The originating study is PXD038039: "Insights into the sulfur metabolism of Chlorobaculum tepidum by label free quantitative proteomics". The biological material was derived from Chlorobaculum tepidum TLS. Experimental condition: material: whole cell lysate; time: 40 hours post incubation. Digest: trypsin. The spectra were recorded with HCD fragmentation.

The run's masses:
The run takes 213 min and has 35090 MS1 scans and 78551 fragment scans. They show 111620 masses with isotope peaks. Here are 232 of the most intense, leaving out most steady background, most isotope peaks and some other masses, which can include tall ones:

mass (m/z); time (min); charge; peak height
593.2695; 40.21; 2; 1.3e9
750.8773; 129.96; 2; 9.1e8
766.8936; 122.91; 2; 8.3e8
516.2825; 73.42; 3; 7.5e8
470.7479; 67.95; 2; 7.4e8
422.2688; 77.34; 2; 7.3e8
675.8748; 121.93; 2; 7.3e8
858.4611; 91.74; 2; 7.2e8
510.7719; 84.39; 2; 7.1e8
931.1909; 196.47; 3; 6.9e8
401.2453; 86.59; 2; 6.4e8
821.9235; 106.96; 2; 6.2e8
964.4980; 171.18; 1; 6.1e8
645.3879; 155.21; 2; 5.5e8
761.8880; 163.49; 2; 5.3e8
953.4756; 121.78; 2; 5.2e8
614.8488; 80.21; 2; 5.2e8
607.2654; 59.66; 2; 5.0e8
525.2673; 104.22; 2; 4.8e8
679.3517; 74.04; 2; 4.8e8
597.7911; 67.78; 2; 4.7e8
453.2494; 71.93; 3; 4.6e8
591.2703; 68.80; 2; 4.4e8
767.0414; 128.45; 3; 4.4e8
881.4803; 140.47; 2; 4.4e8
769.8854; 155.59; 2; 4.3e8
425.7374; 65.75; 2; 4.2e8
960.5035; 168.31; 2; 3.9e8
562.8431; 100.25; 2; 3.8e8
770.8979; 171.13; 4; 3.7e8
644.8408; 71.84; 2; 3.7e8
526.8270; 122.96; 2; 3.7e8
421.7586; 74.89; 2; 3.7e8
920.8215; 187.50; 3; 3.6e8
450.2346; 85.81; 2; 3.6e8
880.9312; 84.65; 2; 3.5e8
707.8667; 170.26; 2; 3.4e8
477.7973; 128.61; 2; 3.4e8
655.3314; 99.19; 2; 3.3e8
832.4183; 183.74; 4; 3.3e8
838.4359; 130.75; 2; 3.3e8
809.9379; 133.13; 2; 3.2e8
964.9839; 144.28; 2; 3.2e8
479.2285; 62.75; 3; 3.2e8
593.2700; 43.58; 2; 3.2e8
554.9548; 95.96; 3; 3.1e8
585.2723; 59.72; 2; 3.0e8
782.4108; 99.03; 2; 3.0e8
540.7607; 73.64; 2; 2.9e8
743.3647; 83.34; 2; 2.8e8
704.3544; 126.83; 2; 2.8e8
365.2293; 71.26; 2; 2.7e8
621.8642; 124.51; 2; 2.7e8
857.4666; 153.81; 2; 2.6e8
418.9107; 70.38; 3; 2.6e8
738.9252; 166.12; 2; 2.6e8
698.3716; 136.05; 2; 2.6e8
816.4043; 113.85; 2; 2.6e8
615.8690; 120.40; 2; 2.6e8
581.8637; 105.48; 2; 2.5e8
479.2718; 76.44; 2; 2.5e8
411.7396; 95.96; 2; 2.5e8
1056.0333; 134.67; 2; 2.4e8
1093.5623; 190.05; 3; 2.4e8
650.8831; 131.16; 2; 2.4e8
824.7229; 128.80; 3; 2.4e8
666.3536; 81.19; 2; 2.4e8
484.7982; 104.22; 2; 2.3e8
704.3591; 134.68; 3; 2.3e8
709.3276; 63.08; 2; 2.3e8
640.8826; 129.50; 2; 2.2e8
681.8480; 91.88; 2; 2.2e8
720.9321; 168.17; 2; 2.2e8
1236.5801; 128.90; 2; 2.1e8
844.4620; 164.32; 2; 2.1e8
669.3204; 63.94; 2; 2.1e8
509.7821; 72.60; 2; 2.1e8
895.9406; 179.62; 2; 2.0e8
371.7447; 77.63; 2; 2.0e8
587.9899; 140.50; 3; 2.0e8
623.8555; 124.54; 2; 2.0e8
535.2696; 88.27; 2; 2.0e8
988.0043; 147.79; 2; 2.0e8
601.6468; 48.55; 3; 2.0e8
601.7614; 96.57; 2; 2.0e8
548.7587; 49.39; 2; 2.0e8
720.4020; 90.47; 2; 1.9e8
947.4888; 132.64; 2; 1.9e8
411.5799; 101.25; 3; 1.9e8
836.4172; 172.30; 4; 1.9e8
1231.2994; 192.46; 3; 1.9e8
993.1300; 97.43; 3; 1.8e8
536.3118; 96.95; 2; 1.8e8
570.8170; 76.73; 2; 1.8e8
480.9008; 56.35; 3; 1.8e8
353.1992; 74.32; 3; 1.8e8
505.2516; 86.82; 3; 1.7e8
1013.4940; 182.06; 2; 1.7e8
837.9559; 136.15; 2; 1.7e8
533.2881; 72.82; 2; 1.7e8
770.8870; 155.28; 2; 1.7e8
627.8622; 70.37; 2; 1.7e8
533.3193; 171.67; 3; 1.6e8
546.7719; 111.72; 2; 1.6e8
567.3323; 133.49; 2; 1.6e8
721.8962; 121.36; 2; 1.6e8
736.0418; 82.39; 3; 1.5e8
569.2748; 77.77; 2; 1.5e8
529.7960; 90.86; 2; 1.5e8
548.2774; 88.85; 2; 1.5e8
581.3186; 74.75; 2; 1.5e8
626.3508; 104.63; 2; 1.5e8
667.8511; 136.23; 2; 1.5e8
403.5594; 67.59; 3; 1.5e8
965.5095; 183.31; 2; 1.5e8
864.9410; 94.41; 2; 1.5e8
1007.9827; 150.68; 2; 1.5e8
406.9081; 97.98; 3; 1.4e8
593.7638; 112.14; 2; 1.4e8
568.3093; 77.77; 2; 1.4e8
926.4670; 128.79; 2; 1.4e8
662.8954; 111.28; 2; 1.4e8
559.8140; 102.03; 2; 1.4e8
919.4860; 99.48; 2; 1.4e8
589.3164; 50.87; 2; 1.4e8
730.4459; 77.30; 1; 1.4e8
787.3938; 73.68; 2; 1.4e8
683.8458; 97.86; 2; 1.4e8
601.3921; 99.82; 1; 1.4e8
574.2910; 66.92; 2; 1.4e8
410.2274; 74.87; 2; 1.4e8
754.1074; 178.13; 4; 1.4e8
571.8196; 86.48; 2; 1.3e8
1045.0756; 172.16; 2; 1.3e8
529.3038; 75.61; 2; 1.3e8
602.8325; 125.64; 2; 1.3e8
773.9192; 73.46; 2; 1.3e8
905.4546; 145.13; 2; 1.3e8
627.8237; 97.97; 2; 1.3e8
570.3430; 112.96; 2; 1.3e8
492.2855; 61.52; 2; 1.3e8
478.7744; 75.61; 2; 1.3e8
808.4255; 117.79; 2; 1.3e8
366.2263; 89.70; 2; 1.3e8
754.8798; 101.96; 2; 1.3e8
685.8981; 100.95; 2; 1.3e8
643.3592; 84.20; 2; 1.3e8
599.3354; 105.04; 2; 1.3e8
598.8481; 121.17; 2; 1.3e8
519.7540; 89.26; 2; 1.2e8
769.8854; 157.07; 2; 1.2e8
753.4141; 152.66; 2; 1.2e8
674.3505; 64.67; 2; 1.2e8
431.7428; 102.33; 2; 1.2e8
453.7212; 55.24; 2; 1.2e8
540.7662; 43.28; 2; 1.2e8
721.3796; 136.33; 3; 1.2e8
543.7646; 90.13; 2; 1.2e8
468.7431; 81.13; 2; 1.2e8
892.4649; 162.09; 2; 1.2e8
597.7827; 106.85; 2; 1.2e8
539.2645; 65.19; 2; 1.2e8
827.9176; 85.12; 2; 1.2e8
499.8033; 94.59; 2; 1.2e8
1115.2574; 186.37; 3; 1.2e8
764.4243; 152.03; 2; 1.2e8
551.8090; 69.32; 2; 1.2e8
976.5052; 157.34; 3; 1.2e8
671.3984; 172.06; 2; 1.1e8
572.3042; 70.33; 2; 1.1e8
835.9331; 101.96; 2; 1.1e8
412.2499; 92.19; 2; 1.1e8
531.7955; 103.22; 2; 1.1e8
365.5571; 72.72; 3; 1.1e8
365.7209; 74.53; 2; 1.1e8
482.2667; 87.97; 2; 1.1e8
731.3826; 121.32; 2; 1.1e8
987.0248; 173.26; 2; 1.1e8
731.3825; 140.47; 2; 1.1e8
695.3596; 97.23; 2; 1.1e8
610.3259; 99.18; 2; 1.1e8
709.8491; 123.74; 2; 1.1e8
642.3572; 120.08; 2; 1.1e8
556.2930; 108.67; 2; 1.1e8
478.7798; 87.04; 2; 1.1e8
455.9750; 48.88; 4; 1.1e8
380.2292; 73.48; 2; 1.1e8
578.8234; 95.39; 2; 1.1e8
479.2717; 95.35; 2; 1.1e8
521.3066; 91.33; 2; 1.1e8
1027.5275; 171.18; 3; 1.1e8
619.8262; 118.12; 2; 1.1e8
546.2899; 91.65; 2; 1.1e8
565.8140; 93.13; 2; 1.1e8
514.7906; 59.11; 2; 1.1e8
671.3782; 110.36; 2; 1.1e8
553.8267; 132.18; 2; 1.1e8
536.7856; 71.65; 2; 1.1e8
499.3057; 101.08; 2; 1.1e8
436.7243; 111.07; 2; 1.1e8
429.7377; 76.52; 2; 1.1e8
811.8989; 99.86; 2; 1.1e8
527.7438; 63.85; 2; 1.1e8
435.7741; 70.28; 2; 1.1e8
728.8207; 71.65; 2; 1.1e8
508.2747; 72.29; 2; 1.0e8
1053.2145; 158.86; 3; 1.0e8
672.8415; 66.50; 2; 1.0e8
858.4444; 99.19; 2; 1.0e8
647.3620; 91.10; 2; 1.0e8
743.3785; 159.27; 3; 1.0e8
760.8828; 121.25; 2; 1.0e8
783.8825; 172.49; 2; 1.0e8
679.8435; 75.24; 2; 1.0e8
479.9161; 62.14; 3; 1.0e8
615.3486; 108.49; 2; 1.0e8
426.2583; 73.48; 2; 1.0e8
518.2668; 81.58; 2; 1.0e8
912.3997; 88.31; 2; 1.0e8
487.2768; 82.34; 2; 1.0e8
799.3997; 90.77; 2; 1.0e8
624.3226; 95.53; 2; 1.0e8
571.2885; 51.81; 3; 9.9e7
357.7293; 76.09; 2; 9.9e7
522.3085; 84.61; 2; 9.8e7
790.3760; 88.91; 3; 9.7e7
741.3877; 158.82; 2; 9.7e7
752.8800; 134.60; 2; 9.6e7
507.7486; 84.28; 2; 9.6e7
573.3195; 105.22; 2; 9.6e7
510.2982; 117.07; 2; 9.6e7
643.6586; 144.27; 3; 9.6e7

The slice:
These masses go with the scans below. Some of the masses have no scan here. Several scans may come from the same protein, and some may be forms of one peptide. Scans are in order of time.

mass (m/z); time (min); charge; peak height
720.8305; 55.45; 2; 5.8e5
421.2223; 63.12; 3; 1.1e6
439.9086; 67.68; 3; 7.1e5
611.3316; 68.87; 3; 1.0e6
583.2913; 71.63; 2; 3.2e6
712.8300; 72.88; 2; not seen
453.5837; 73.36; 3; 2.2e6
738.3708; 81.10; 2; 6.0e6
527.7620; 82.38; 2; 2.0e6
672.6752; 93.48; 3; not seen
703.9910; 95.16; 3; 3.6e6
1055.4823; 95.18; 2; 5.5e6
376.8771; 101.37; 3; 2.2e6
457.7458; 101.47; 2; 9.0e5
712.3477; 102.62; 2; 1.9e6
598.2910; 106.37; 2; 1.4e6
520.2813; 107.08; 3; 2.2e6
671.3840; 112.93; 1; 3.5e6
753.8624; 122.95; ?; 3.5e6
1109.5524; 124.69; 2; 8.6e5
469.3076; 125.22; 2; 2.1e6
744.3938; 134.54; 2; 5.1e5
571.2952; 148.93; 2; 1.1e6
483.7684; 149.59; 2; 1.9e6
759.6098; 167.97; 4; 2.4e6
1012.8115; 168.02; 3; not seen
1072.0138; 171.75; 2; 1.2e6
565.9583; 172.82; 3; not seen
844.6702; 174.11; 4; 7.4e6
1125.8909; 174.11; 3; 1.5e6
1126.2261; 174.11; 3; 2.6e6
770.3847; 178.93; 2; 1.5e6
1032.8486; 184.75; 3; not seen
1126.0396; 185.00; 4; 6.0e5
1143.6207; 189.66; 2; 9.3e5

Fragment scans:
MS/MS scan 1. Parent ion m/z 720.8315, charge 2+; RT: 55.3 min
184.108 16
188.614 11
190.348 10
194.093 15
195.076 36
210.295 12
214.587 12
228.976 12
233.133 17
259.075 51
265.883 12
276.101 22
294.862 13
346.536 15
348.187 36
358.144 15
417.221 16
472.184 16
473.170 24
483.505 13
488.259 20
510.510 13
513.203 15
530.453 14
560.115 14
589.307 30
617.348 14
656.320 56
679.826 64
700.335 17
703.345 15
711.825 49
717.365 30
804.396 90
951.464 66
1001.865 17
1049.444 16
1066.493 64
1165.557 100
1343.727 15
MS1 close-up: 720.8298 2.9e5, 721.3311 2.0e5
Peptide: QM(+15.99)VDFSQTAQNR
Posterior probability: 0.99
Close rivals: none close
Protein: Nitroreductase domain-containing protein (CT0814, Q8KE76)
What each peak is:
b2-NH3	259.075
b2	276.101
b3-NH3	358.144
y3	417.221
b4-H2O	472.184
b4-NH3	473.170
y4	488.259
y5	589.307
y6-NH3	700.335
precursor-H2O++	711.825
y6	717.365
y7	804.396
y8	951.464
y9	1066.493
y10	1165.557

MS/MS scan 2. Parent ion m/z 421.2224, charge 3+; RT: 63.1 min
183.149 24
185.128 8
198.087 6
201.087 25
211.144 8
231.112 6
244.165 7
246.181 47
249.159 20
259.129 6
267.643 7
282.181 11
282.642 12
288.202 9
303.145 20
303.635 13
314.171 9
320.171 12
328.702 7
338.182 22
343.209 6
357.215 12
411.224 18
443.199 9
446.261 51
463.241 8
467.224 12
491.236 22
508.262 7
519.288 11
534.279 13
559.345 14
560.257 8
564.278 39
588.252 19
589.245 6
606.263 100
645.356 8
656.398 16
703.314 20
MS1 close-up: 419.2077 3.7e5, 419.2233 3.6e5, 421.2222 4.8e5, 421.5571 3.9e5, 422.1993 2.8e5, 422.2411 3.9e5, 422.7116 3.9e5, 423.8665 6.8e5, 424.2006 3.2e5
Peptide: YRNGDPIAEVK
Posterior probability: 0.99
Close rivals: none close
Protein: Fibrobacter succinogenes major paralogous domain-containing protein (CT0060, Q8KGA8)
What each peak is:
internal PI-CO	183.149
internal IA	185.128
internal AE	201.087
internal PI	211.144
y2	246.181
internal PIA	282.181
b2-NH3	303.145
b5++	303.635
internal IAE	314.171
b2	320.171
y6++	328.702
y3-H2O	357.215
internal PIAE	411.224
internal RNGD	443.199
y4	446.261
a4	463.241
b4	491.236
y5	559.345
b5-H2O	588.252
b5	606.263
y6	656.398
b6	703.314

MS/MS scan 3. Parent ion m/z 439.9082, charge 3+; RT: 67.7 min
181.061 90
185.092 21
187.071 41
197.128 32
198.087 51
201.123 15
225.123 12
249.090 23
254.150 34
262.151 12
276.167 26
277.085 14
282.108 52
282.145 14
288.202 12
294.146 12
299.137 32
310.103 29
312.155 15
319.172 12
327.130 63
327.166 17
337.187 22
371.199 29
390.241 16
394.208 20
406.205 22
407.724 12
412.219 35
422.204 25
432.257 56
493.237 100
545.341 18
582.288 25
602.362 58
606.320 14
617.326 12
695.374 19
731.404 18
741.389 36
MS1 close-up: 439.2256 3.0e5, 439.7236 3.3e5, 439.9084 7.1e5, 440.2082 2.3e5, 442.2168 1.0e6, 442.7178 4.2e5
Peptide: QLNKDLLSSSGR
Posterior probability: 0.90
Close rivals: none close
Protein: Type I restriction system specificity protein (hsdS-2, Q8KBA9)
What each peak is:
b2-NH3	225.123
y3	319.172
y4	406.205
y5	493.237
b5-NH3	582.288
y6	606.320
b6-NH3	695.374

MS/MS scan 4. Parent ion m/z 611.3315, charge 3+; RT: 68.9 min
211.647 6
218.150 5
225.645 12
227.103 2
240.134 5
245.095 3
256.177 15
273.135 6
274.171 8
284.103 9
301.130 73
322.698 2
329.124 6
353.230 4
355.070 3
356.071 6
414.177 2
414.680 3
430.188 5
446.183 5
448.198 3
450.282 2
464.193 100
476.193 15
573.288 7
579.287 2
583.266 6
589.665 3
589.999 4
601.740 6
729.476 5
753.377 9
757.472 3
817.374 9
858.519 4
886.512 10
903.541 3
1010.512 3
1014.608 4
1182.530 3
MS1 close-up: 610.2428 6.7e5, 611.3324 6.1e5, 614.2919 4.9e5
Peptide: RVPPPPIEKPM(+15.99)PEEAK as its M+1 isotope
Posterior probability: 0.98
Close rivals: none close
Protein: Nitroreductase domain-containing protein (CT0814, Q8KE76)
What each peak is:
y2	218.150
b4++	225.645
b2	256.177
b5++	274.171
b6++	322.698
b3	353.230
b4	450.282
y5	573.288
precursor-CH4SO+++	589.665
precursor-CH4SO+++ isotope	589.999
a7	729.476
y7-CH4SO	753.377
b7	757.472
y7	817.374
a8	858.519
b8	886.512
y9-CH4SO	1010.512
b9	1014.608

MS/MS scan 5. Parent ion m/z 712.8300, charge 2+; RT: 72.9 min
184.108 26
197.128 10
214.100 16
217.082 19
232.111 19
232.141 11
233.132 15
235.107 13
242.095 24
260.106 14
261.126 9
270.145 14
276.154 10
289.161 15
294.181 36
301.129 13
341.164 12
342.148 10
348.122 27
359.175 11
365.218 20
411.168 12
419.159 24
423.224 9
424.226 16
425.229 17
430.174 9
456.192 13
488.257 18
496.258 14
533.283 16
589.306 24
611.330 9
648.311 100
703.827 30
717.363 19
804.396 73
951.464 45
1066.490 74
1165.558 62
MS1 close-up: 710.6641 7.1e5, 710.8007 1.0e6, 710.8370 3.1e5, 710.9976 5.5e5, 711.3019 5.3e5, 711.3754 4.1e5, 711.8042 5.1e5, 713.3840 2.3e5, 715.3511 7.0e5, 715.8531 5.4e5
Against scan 1, this peptide measures about 16.00 Da lighter. Recurring here: that scan's y4, y5, y6, y7, y8, y9 and y10.
Peptide: QMVDFSQTAQNR
Posterior probability: 0.99
Close rivals: none close
Protein: Nitroreductase domain-containing protein (CT0814, Q8KE76)
What each peak is:
a2	232.111
internal FS	235.107
b2-H2O	242.095
b2	260.106
y2	289.161
b3-H2O	341.164
b3-NH3	342.148
b3	359.175
b4-H2O	456.192
y4	488.257
y5	589.306
precursor-H2O++	703.827
y6	717.363
y7	804.396
y8	951.464
y9	1066.490
y10	1165.558

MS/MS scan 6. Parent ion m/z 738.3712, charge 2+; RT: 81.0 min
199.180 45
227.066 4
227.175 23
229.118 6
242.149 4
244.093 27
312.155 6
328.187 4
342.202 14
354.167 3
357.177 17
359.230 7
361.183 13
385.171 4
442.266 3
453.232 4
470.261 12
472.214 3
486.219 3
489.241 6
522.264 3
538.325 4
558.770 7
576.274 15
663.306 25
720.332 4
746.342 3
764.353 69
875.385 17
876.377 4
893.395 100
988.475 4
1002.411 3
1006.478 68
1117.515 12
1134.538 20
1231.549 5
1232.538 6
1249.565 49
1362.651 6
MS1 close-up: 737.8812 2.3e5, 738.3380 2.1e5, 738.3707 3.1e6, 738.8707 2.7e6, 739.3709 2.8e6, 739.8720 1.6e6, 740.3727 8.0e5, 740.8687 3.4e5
Peptide: LLDQLETSSQGER
Posterior probability: 0.99
Close rivals: none close
Protein: Epoxide hydrolase, putative (CT0717, Q8KEH2)
What each peak is:
a2	199.180
b2	227.175
internal LD	229.118
internal QL	242.149
internal DQ	244.093
b3	342.202
internal LDQ	357.177
y3	361.183
a4	442.266
b4-NH3	453.232
b4	470.261
y4-NH3	472.214
internal DQLE	486.219
y4	489.241
y10-H2O++	558.770
y5	576.274
y6	663.306
y7-H2O	746.342
y7	764.353
y8-H2O	875.385
y8-NH3	876.377
y8	893.395
y9-H2O	988.475
y9	1006.478
y10-NH3	1117.515
y10	1134.538
y11-H2O	1231.549
y11-NH3	1232.538
y11	1249.565
y12	1362.651

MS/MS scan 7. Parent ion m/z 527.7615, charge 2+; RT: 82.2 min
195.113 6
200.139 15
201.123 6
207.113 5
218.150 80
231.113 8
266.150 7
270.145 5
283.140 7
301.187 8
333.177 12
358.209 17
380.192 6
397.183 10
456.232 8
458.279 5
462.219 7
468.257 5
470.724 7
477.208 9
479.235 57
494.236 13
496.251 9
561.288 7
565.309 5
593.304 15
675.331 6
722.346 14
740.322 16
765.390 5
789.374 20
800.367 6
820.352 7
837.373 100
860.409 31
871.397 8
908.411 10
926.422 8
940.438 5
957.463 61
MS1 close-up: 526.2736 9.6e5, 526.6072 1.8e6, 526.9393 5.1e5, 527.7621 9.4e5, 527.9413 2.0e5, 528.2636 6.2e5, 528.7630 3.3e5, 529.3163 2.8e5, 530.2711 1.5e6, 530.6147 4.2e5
Peptide: unknown

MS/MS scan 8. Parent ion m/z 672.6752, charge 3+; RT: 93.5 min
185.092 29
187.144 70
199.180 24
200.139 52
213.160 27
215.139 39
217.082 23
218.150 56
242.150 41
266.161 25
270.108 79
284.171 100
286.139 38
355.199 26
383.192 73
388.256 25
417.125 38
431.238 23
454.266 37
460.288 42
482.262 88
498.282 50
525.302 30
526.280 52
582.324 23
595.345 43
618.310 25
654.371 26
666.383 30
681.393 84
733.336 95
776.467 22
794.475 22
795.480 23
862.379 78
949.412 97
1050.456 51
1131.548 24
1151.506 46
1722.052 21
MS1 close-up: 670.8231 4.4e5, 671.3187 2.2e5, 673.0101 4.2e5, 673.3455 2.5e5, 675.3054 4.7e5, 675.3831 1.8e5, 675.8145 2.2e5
Peptide: AKPGDLVIATTSEDDDAVAK
Posterior probability: 0.99
Close rivals: none close
Protein: Type I restriction system specificity protein (hsdS-2, Q8KBA9)
What each peak is:
b2	200.139
y2	218.150
internal AVA	242.150
internal PGD	270.108
internal GDL	286.139
internal PGDL	383.192
y4	388.256
internal DDDA	417.125
internal PGDLV	482.262
b11-H2O++	525.302
b6	582.324
internal PGDLVI	595.345
y6	618.310
b7	681.393
y7	733.336
b8-H2O	776.467
b8	794.475
y8	862.379
y9	949.412
y10	1050.456
y11	1151.506

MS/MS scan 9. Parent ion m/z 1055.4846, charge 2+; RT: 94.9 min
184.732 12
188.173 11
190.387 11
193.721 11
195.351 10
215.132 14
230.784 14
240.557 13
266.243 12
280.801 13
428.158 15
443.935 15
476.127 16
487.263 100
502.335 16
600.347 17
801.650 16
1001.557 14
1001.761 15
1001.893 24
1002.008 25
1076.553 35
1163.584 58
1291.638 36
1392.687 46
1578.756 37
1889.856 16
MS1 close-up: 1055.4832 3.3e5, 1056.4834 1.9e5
Peptide: WGNSSGETQSSGFNALPSGAR
Posterior probability: 0.90
Close rivals: none close
Protein: Fibrobacter succinogenes major paralogous domain-containing protein (CT0060, Q8KGA8)
What each peak is:
b4-NH3	428.158
y5	487.263
y6	600.347
y11	1076.553
y12	1163.584
y13	1291.638
y14	1392.687
y16	1578.756

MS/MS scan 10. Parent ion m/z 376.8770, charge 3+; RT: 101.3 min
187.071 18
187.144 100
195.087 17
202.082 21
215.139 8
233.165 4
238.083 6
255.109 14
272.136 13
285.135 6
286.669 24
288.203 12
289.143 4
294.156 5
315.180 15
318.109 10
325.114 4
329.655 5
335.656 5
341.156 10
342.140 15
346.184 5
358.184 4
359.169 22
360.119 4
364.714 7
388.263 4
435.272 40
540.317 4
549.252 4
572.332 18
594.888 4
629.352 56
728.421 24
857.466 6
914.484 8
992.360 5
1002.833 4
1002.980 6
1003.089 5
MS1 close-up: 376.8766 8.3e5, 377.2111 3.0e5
Peptide: TLGEVGHFIR
Posterior probability: 0.99
Close rivals: none close
Protein: Type I restriction system specificity protein (hsdS-2, Q8KBA9)
What each peak is:
internal GE	187.071
a2	187.144
internal GH	195.087
b2	215.139
internal HF	285.135
y4++	286.669
y2	288.203
internal VGH	294.156
y5++	315.180
y6++	364.714
y3	435.272
y4	572.332
y5	629.352
y6	728.421
y7	857.466
y8	914.484

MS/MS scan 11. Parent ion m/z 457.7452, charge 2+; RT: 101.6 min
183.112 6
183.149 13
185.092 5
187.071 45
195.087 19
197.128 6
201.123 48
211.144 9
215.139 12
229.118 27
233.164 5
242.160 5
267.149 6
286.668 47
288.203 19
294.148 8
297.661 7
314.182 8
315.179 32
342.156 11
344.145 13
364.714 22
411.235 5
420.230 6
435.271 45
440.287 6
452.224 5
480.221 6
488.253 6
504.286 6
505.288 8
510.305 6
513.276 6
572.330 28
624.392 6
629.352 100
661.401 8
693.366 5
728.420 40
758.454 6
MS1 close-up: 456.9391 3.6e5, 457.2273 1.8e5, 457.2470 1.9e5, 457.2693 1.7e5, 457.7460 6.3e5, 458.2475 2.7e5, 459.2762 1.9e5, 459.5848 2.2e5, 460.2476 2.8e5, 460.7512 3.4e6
Compared with scan 10, this peptide measures about 214.13 Da lighter. Recurring here: scan 10's y2, y3, y4, y4++, y5, y5++, y6 and y6++.
Peptide: GEVGHFIR
Posterior probability: 0.99
Close rivals: none close
Protein: Type I restriction system specificity protein (hsdS-2, Q8KBA9)
What each peak is:
b2	187.071
internal GH	195.087
internal EV-CO	201.123
internal EV	229.118
y4++	286.668
y2	288.203
y5++	315.179
internal GHF	342.156
y6++	364.714
y7-H2O++	420.230
y3	435.271
a5	452.224
b5	480.221
y4	572.330
y5	629.352
y6	728.420

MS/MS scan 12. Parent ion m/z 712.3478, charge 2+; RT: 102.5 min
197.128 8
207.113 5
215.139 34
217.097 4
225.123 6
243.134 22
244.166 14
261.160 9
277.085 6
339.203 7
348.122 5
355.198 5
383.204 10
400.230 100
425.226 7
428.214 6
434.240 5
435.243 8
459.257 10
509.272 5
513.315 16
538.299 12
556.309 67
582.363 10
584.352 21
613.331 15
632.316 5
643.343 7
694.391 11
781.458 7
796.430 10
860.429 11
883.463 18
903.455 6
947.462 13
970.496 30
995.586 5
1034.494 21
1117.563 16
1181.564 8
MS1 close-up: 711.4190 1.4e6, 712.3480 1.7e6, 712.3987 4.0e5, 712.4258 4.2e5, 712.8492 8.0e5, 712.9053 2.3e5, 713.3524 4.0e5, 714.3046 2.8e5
Peptide: ELFSSM(+15.99)EAIPGAR
Posterior probability: 0.99
Close rivals: none close
Protein: Putative 5'(3')-deoxyribonucleotidase (CT1214, Q8KD41)
What each peak is:
a2	215.139
b2-H2O	225.123
b2	243.134
internal LF	261.160
internal M(+15.99)E	277.085
internal AIPG	339.203
internal M(+15.99)EA	348.122
y4-NH3	383.204
y4	400.230
y5	513.315
y6	584.352
y8-CH4SO	796.430
y8	860.429
y9-CH4SO	883.463
y9	947.462
y10-CH4SO	970.496
y10	1034.494
y11-CH4SO	1117.563
y11	1181.564

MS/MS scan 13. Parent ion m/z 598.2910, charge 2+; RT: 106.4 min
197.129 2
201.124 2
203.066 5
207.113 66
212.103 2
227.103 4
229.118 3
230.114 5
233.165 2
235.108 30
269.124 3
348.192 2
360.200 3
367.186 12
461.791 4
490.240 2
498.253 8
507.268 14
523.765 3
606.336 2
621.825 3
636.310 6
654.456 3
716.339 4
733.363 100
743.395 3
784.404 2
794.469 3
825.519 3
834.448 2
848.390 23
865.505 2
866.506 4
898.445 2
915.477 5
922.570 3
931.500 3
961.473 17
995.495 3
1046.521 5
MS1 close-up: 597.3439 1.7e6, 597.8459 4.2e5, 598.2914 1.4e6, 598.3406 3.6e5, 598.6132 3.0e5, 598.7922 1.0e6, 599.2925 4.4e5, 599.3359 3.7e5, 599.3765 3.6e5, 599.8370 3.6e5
Peptide: SFIDPEFANR
Posterior probability: 0.99
Close rivals: none close
Protein: Type I restriction system specificity protein (hsdS-2, Q8KBA9)
What each peak is:
internal ID-CO	201.124
a2	207.113
internal PE	227.103
internal ID	229.118
b2	235.108
b3	348.192
y3	360.200
y6++	367.186
y4-NH3	490.240
y4	507.268
y5	636.310
y6-NH3	716.339
y6	733.363
y7	848.390
y8	961.473

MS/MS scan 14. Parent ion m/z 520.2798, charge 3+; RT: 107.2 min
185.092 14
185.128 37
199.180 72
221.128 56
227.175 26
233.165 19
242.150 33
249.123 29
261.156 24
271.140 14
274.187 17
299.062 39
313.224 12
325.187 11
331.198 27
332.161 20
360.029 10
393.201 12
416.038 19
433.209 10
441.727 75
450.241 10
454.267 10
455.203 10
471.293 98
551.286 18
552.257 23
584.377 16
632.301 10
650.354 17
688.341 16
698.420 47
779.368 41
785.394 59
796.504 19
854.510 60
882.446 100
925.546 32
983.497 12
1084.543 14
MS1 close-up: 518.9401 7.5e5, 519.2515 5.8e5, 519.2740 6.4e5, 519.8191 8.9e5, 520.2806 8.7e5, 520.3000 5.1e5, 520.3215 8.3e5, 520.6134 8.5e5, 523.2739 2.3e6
Peptide: LLTFTTPPYGHPSK
Posterior probability: 0.99
Close rivals: none close
Protein: Type I restriction system specificity protein (hsdS-2, Q8KBA9)
What each peak is:
a2	199.180
b2	227.175
y3	331.198
y7++	393.201
y8++	441.727
internal PYGH	455.203
internal PPYGH	552.257
y6	688.341
y7	785.394
y8	882.446
y9	983.497
y10	1084.543
Probably co-isolated: LAGVNLPLNK/2 at m/z 519.82, with b2 185.128, b3 242.150, y2 261.156, y4 471.293, y5 584.377, y6 698.420, y8 854.510, y9 925.546

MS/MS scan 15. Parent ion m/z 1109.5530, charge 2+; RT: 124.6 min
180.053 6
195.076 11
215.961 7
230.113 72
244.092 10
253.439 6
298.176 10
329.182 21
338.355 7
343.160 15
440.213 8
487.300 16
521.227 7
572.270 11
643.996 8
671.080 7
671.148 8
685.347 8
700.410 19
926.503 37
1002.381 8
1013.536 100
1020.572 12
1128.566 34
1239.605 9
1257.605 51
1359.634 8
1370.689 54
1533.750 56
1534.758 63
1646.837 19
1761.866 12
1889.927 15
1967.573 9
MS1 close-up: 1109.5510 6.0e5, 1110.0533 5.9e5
Peptide: TQVGADIYIEDSPENVAQLR
Posterior probability: 0.99
Close rivals: none close
Protein: Putative 5'(3')-deoxyribonucleotidase (CT1214, Q8KD41)
What each peak is:
b2	230.113
internal EN	244.092
b3	329.182
internal ENV	343.160
b5-NH3	440.213
y4	487.300
internal YIED	521.227
b6	572.270
b7	685.347
y6	700.410
y8	926.503
y9	1013.536
y10	1128.566
y11-H2O	1239.605
y11	1257.605
y12	1370.689
y13	1533.750
y13 isotope	1534.758
y14	1646.837
y15	1761.866
y17	1889.927

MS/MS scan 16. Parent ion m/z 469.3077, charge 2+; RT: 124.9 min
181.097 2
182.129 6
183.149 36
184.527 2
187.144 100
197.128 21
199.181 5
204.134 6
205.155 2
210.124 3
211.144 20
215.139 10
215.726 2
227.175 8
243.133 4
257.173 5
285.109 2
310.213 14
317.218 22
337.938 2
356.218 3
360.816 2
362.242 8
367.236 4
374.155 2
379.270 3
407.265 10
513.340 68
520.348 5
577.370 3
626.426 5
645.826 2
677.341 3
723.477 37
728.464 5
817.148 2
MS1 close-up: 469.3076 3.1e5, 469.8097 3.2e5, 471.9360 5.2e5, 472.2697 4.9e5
Peptide: TIPLPVIGK
Posterior probability: 0.99
Close rivals: none close
Protein: Nitroreductase domain-containing protein (CT0814, Q8KE76)
What each peak is:
internal IP-CO	183.149
a2	187.144
b2-H2O	197.128
y2	204.134
internal IP	211.144
b2	215.139
y5++	257.173
internal LPV	310.213
y3	317.218
y7++	362.242
internal PVIG	367.236
b4-H2O	407.265
y5	513.340
internal PLPVI	520.348
internal PLPVIG	577.370
y6	626.426
y7	723.477

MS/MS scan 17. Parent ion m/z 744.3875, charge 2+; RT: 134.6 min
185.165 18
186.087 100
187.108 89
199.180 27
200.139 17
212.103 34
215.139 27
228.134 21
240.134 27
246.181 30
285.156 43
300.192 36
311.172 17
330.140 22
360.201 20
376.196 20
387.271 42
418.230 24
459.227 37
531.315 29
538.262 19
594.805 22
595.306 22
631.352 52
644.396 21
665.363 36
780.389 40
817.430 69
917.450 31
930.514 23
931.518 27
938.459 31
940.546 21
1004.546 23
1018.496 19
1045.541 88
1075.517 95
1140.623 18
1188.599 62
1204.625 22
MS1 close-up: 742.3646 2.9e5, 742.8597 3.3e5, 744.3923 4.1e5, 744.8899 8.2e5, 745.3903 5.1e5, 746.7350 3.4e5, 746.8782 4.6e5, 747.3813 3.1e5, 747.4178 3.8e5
Peptide: SAGNIDLWSAIGQR
Posterior probability: 0.90
Close rivals: none close
Protein: Nitroreductase domain-containing protein (CT0814, Q8KE76)
What each peak is:
b4	330.140
y3	360.201
y6	631.352
y7	817.430
y8	930.514
y8 isotope	931.518
y9	1045.541
y10-H2O	1140.623
Probably co-isolated: ANVAEVM(+15.99)NIIGDVK/2 at m/z 744.89, with b2 186.087, y2 246.181, b3 285.156, y4 418.230, y5 531.315, y6 644.396, y9 1004.546, y11 1204.625

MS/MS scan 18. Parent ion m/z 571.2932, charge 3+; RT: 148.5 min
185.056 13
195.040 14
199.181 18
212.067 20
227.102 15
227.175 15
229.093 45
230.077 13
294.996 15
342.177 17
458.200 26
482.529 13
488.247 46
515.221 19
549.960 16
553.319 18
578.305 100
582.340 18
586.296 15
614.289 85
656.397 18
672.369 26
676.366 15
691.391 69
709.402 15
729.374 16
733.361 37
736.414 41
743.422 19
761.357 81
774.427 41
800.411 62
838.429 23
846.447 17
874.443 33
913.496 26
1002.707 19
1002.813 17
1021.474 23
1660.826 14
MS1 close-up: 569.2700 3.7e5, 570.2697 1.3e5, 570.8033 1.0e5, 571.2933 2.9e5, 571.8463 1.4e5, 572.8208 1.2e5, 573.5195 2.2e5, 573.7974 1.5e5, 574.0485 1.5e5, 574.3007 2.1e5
Peptide: RDADGVFLM(+15.99)LGQFAR
Posterior probability: 0.99
Close rivals: none close
Protein: Fibrobacter succinogenes major paralogous domain-containing protein (CT0060, Q8KGA8)
What each peak is:
b4	458.200
b5	515.221
precursor-CH4SO+++	549.960
y5	578.305
a6	586.296
b6	614.289
y6	691.391
a7	733.361
b7	761.357
y7-CH4SO	774.427
y7	838.429
a8	846.447
b8	874.443
b9	1021.474
Probably co-isolated: NNIAM(+15.99)LFFR/2 at m/z 571.30, with b2 229.093, b3 342.177, y4 582.340, y5 729.374, y6 800.411, y7 913.496

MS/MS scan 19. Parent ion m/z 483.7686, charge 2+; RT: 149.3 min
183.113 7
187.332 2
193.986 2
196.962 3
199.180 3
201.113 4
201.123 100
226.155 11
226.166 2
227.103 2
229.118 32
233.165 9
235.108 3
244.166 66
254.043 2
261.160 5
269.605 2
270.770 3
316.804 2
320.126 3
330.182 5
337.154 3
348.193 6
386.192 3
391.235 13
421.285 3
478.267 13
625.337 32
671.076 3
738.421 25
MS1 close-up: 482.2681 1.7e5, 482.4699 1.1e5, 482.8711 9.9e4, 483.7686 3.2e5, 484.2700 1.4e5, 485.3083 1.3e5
Peptide: DLLFSFPK
Posterior probability: 0.99
Close rivals: none close
Protein: Type I restriction system specificity protein (hsdS-2, Q8KBA9)
What each peak is:
a2	201.123
y2-H2O	226.155
b2	229.118
internal LF-CO	233.165
internal FS	235.108
y2	244.166
internal LF	261.160
internal LFS-H2O	330.182
internal LFS	348.193
y3	391.235
y4	478.267
y5	625.337
y6	738.421

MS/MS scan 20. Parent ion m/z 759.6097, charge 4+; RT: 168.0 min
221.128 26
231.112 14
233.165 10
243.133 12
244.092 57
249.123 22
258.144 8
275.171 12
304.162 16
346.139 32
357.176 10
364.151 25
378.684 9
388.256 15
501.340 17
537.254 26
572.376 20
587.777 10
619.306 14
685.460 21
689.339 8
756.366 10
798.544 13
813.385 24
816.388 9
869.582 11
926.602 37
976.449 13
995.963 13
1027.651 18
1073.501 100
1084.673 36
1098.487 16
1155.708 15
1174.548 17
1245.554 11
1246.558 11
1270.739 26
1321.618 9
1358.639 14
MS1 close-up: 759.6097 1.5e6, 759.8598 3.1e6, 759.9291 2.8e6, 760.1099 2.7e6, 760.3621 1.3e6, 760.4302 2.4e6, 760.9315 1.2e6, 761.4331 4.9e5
Peptide: GGELFSLFGHPSEGGELFTPYGHSVEER
Posterior probability: 0.90
Close rivals: none close
Protein: Type I restriction system specificity protein (hsdS-2, Q8KBA9)
What each peak is:
internal EL	243.133
b3	244.092
y2	304.162
b4	357.176
y6++	378.684
y9++	537.254
y10++	587.777
y5	619.306
y6	756.366
y7	813.385
y8	976.449
y18++	995.963
y9	1073.501
y10	1174.548
y11	1321.618
b13	1358.639
Probably co-isolated: FTDAGTGAILALLQK/2 at m/z 759.93, with b2 249.123, y2 275.171, b3 364.151, y3 388.256, y4 501.340, y5 572.376, y6 685.460, y7 798.544, y8 869.582, y9 926.602, y10 1027.651, y11 1084.673, y12 1155.708, y13 1270.739

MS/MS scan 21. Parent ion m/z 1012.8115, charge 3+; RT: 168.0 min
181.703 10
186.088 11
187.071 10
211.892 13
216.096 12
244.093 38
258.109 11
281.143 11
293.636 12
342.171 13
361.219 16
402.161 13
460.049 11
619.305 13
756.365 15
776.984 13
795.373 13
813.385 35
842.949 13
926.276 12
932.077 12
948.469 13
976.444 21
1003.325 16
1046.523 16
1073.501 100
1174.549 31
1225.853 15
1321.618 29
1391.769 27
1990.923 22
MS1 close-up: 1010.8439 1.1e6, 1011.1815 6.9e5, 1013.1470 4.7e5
Peptide: GGELFSLFGHPSEGGELFTPYGHSVEER as its M+1 isotope
Posterior probability: 0.90
Close rivals: none close
Protein: Type I restriction system specificity protein (hsdS-2, Q8KBA9)
What each peak is:
internal GE	187.071
a3	216.096
b3	244.093
y5	619.305
y6	756.365
y7-H2O	795.373
y7	813.385
y8	976.444
y9	1073.501
y10	1174.549
y11	1321.618
y18	1990.923

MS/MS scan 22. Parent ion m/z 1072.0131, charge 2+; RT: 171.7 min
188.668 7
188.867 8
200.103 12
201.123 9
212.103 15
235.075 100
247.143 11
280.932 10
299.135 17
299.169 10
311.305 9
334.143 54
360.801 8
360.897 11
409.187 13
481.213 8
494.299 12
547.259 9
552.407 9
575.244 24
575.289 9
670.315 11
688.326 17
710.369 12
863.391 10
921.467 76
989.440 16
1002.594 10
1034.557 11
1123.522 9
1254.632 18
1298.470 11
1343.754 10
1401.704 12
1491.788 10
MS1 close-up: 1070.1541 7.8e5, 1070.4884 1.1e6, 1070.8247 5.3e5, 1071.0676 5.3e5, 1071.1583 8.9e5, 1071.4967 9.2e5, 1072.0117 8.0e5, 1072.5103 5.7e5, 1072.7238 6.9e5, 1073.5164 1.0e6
Peptide: SM(+15.99)VFFNFGYLPNSEFISK
Posterior probability: 0.99
Close rivals: none close
Protein: Epoxide hydrolase, putative (CT0717, Q8KEH2)
What each peak is:
internal IS	201.123
internal PN	212.103
b2	235.075
internal VF	247.143
internal PNS	299.135
b3	334.143
internal FFN	409.187
b4	481.213
y4	494.299
internal PNSEF	575.244
internal PNSEFI	688.326
y6	710.369
y8	921.467
y9	1034.557
y11	1254.632
y12	1401.704

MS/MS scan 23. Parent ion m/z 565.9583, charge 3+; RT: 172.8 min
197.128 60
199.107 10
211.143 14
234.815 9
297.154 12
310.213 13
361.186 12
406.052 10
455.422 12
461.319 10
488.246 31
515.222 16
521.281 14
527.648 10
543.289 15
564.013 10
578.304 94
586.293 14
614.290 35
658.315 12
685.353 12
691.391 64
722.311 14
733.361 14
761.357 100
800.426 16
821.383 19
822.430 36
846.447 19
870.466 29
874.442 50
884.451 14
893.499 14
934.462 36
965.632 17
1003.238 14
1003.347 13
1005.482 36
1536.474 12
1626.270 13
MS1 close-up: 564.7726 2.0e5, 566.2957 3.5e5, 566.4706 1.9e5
Relative to scan 18, the neutral mass is about 16.00 Da lighter. The peaks in common include scan 18's b5, b6, b7, b8, y5 and y6. Moved by the same mass: scan 18's b9 to 1005.482, y7 to 822.430.
Peptide: RDADGVFLMLGQFAR
Posterior probability: 0.99
Close rivals: none close
Protein: Fibrobacter succinogenes major paralogous domain-containing protein (CT0060, Q8KGA8)
What each peak is:
b5	515.222
y4	521.281
y5	578.304
a6	586.293
b6	614.290
y6	691.391
a7	733.361
b7	761.357
y7	822.430
a8	846.447
b8	874.442
b9	1005.482

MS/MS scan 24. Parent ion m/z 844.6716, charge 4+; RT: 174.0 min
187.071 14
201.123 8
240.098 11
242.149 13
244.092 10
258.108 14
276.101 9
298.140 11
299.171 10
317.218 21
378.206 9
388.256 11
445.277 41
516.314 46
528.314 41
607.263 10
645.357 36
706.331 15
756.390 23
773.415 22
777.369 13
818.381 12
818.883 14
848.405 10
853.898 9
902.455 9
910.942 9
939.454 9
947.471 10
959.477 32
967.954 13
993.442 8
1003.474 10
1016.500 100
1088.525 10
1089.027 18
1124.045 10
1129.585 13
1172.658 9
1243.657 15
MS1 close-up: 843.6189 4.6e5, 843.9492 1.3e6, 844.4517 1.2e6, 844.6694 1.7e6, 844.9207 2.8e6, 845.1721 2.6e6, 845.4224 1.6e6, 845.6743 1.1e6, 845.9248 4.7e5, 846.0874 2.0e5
Peptide: GLAPEGWHVATDKEWQALADALGGEQEAGAGLK
Posterior probability: 0.90
Close rivals: none close
Protein: Fibrobacter succinogenes major paralogous domain-containing protein (CT0060, Q8KGA8)
What each peak is:
internal EG	187.071
internal EQ-H2O	240.098
b3	242.149
internal GGE	244.092
internal EQ	258.108
internal APE	298.140
internal ALGG	299.171
y3	317.218
y8-H2O++	378.206
y4	388.256
y5	445.277
y6	516.314
internal PEGWH	607.263
y7	645.357
internal PEGWHV	706.331
y8-NH3	756.390
y8	773.415
b8	848.405
y9	902.455
b9	947.471
y10	959.477
y11	1016.500
b20++	1088.525
b20++ isotope	1089.027
b21++	1124.045
y12	1129.585

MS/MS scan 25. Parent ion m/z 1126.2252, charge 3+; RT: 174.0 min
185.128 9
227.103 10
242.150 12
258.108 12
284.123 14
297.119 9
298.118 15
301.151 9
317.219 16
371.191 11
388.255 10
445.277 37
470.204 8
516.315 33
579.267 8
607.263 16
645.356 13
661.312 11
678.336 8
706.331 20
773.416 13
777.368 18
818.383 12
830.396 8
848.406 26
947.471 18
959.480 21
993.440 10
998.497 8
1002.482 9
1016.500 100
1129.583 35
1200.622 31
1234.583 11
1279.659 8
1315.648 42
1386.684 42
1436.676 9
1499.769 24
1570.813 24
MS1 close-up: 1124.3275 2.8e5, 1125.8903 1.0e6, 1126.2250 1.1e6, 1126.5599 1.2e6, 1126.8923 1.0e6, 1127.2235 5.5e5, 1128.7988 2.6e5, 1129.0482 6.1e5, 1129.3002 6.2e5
Peptide: GLAPEGWHVATDKEWQALADALGGEQEAGAGLK as its M+1 isotope
Posterior probability: 0.98
Close rivals: none close
Protein: Fibrobacter succinogenes major paralogous domain-containing protein (CT0060, Q8KGA8)
What each peak is:
internal LA	185.128
internal PE	227.103
b3	242.150
internal EQ	258.108
internal PEG	284.123
y3	317.219
internal ALAD	371.191
y4	388.255
y5	445.277
internal PEGW	470.204
y6	516.315
internal PEGWH	607.263
y7	645.356
internal PEGWHV	706.331
y8	773.416
b8-H2O	830.396
b8	848.406
b9	947.471
y10	959.480
y11-H2O	998.497
y11	1016.500
y12	1129.583
y13	1200.622
b12	1234.583
y14	1315.648
y15	1386.684
y16	1499.769
y17	1570.813

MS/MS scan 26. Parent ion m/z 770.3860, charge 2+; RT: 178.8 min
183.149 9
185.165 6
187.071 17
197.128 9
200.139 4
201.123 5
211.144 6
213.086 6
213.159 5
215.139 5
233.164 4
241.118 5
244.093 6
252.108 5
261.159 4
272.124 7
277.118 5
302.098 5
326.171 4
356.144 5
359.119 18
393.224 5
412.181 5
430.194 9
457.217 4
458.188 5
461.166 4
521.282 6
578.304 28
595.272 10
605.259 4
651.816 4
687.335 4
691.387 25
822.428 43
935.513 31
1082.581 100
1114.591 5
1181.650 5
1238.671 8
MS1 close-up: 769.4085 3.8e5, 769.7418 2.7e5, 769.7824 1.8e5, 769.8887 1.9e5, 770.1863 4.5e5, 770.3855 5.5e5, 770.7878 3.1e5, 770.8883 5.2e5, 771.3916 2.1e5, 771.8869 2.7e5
Relative to scan 23, the neutral mass is about 156.10 Da lighter. Recurring here: scan 23's y4, y5, y6 and y7. Shifted by that mass: that scan's b5 to 359.119 (b4 here), b6 to 458.188 (b5 here), b7 to 605.259 (b6 here).
Peptide: DADGVFLMLGQFAR
Posterior probability: 0.99
Close rivals: none close
Protein: Fibrobacter succinogenes major paralogous domain-containing protein (CT0060, Q8KGA8)
What each peak is:
b2	187.071
internal FL-CO	233.164
internal ADG	244.093
internal FL	261.159
internal DGV	272.124
b3	302.098
b4	359.119
y3	393.224
a5	430.194
b5	458.188
y4	521.282
y5	578.304
b6	605.259
y6	691.387
y7	822.428
y8	935.513
y9	1082.581
y10	1181.650
y11	1238.671

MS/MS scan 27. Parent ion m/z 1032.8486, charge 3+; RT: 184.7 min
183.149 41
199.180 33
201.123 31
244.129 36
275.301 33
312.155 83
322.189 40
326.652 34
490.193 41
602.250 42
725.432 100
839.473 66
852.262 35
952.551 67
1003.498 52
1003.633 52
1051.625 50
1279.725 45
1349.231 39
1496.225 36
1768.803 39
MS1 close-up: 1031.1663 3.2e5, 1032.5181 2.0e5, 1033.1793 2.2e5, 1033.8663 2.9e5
Peptide: unassigned

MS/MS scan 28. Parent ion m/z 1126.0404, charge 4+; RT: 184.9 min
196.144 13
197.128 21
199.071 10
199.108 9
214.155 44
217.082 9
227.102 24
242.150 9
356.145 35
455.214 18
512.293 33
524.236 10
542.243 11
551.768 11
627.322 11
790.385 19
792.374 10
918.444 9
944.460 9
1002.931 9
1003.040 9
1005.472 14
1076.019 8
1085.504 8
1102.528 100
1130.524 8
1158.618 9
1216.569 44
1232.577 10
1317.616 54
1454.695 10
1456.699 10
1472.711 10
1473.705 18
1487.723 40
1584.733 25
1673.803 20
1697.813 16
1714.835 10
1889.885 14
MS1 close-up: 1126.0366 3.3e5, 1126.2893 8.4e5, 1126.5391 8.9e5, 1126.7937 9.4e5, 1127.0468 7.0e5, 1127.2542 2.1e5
Peptide: QIASEWFERPIDELPEEVSWGLSEWGITNPSQYDSLHR
Posterior probability: 0.90
Close rivals: none close
Protein: Putative 5'(3')-deoxyribonucleotidase (CT1214, Q8KD41)
What each peak is:
internal SE-H2O	199.071
internal PE-CO	199.108
a2	214.155
internal SE	217.082
internal PE	227.102
b2	242.150
internal PEE	356.145
internal PIDE	455.214
y4	512.293
internal PEEVS	542.243
y9++	551.768
y5	627.322
y6	790.385
b13-H2O++	792.374
y7	918.444
y8	1005.472
b18-H2O++	1076.019
y9-NH3	1085.504
y9	1102.528
b9-NH3	1130.524
y10	1216.569
y11	1317.616
b12-H2O	1454.695
b12	1472.711
b12 isotope	1473.705
y13	1487.723
b13-NH3	1584.733
y14	1673.803
b14-NH3	1697.813
b14	1714.835
y16	1889.885

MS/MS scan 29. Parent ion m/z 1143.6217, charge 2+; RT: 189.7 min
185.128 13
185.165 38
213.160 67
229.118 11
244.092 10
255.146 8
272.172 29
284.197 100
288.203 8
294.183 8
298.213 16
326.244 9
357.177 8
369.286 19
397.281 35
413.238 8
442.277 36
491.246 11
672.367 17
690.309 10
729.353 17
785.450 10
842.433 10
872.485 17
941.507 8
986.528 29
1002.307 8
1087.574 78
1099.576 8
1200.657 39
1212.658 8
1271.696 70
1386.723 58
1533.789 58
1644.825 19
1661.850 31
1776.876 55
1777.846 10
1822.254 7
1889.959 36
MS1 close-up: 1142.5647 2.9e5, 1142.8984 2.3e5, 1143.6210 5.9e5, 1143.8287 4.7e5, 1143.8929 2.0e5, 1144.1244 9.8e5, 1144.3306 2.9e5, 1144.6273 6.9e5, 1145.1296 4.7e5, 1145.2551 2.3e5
Peptide: IVAILDQFDALTNSLTEGLPR
Posterior probability: 0.99
Close rivals: none close
Protein: Type I restriction system specificity protein (hsdS-2, Q8KBA9)
What each peak is:
internal AI	185.128
a2	185.165
b2	213.160
internal LD	229.118
internal DQ	244.092
y2-NH3	255.146
y2	272.172
b3	284.197
internal AIL	298.213
internal LDQ	357.177
a4	369.286
b4	397.281
internal AILD	413.238
y4	442.277
y6	672.367
y7	785.450
y8	872.485
y9	986.528
y10	1087.574
y11	1200.657
y12	1271.696
y13	1386.723
y14	1533.789
y15-NH3	1644.825
y15	1661.850
y16	1776.876
y17	1889.959

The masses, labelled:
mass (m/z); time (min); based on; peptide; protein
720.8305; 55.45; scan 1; QM(+15.99)VDFSQTAQNR; Nitroreductase domain-containing protein (Q8KE76)
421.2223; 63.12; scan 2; YRNGDPIAEVK; Fibrobacter succinogenes major paralogous domain-containing protein (Q8KGA8)
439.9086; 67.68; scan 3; QLNKDLLSSSGR; hsdS-2
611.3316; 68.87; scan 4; RVPPPPIEKPM(+15.99)PEEAK as its M+1 isotope; Nitroreductase domain-containing protein (Q8KE76)
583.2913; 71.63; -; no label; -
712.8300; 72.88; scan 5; QMVDFSQTAQNR; Nitroreductase domain-containing protein (Q8KE76)
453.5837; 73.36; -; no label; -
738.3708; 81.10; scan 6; LLDQLETSSQGER; Epoxide hydrolase, putative (Q8KEH2)
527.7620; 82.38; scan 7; no label; -
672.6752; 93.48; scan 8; AKPGDLVIATTSEDDDAVAK; hsdS-2
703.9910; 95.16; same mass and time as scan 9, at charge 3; WGNSSGETQSSGFNALPSGAR; Fibrobacter succinogenes major paralogous domain-containing protein (Q8KGA8)
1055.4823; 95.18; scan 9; WGNSSGETQSSGFNALPSGAR; Fibrobacter succinogenes major paralogous domain-containing protein (Q8KGA8)
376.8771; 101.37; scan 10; TLGEVGHFIR; hsdS-2
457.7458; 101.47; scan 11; GEVGHFIR; hsdS-2
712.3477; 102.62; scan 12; ELFSSM(+15.99)EAIPGAR; CT1214
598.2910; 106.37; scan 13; SFIDPEFANR; hsdS-2
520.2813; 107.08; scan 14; LLTFTTPPYGHPSK; hsdS-2
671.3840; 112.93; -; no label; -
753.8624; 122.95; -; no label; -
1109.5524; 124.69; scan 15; TQVGADIYIEDSPENVAQLR; CT1214
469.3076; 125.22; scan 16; TIPLPVIGK; Nitroreductase domain-containing protein (Q8KE76)
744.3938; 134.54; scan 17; SAGNIDLWSAIGQR; Nitroreductase domain-containing protein (Q8KE76)
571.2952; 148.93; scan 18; RDADGVFLM(+15.99)LGQFAR; Fibrobacter succinogenes major paralogous domain-containing protein (Q8KGA8)
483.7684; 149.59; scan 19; DLLFSFPK; hsdS-2
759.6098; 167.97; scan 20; GGELFSLFGHPSEGGELFTPYGHSVEER; hsdS-2
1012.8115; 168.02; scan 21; GGELFSLFGHPSEGGELFTPYGHSVEER as its M+1 isotope; hsdS-2
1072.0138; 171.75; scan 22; SM(+15.99)VFFNFGYLPNSEFISK; Epoxide hydrolase, putative (Q8KEH2)
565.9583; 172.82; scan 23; RDADGVFLMLGQFAR; Fibrobacter succinogenes major paralogous domain-containing protein (Q8KGA8)
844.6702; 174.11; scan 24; GLAPEGWHVATDKEWQALADALGGEQEAGAGLK; Fibrobacter succinogenes major paralogous domain-containing protein (Q8KGA8)
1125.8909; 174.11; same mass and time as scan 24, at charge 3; GLAPEGWHVATDKEWQALADALGGEQEAGAGLK; Fibrobacter succinogenes major paralogous domain-containing protein (Q8KGA8)
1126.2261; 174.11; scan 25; GLAPEGWHVATDKEWQALADALGGEQEAGAGLK as its M+1 isotope; Fibrobacter succinogenes major paralogous domain-containing protein (Q8KGA8)
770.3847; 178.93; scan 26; DADGVFLMLGQFAR; Fibrobacter succinogenes major paralogous domain-containing protein (Q8KGA8)
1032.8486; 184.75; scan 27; no label; -
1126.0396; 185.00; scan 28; QIASEWFERPIDELPEEVSWGLSEWGITNPSQYDSLHR; CT1214
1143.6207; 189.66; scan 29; IVAILDQFDALTNSLTEGLPR; hsdS-2

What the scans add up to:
- Scans 1, 4, 5, 16 and 17: 4 peptides of Nitroreductase domain-containing protein (CT0814, Q8KE76). These scans cover residues 18-54 and 57-70 of its 251 residues.
- Scans 2, 9, 18, 23, 24, 25 and 26: 5 peptides of Fibrobacter succinogenes major paralogous domain-containing protein (CT0060, Q8KGA8). These scans cover residues 62-72, 112-144 and 149-184 of its 226 residues.
- Scans 3, 8, 10, 11, 13, 14, 19, 20, 21 and 29: 9 peptides of Type I restriction system specificity protein (hsdS-2, Q8KBA9). These scans cover residues 32-43, 190-231, 255-264, 299-308, 312-331, 405-425 and 439-446 of its 474 residues.
- Scans 6 and 22: 2 peptides of Epoxide hydrolase, putative (CT0717, Q8KEH2). These scans cover residues 19-31 and 160-177 of its 318 residues.
- Scans 12, 15 and 28: 3 peptides of Putative 5'(3')-deoxyribonucleotidase (CT1214, Q8KD41). These scans cover residues 36-73, 80-92 and 146-165 of its 202 residues.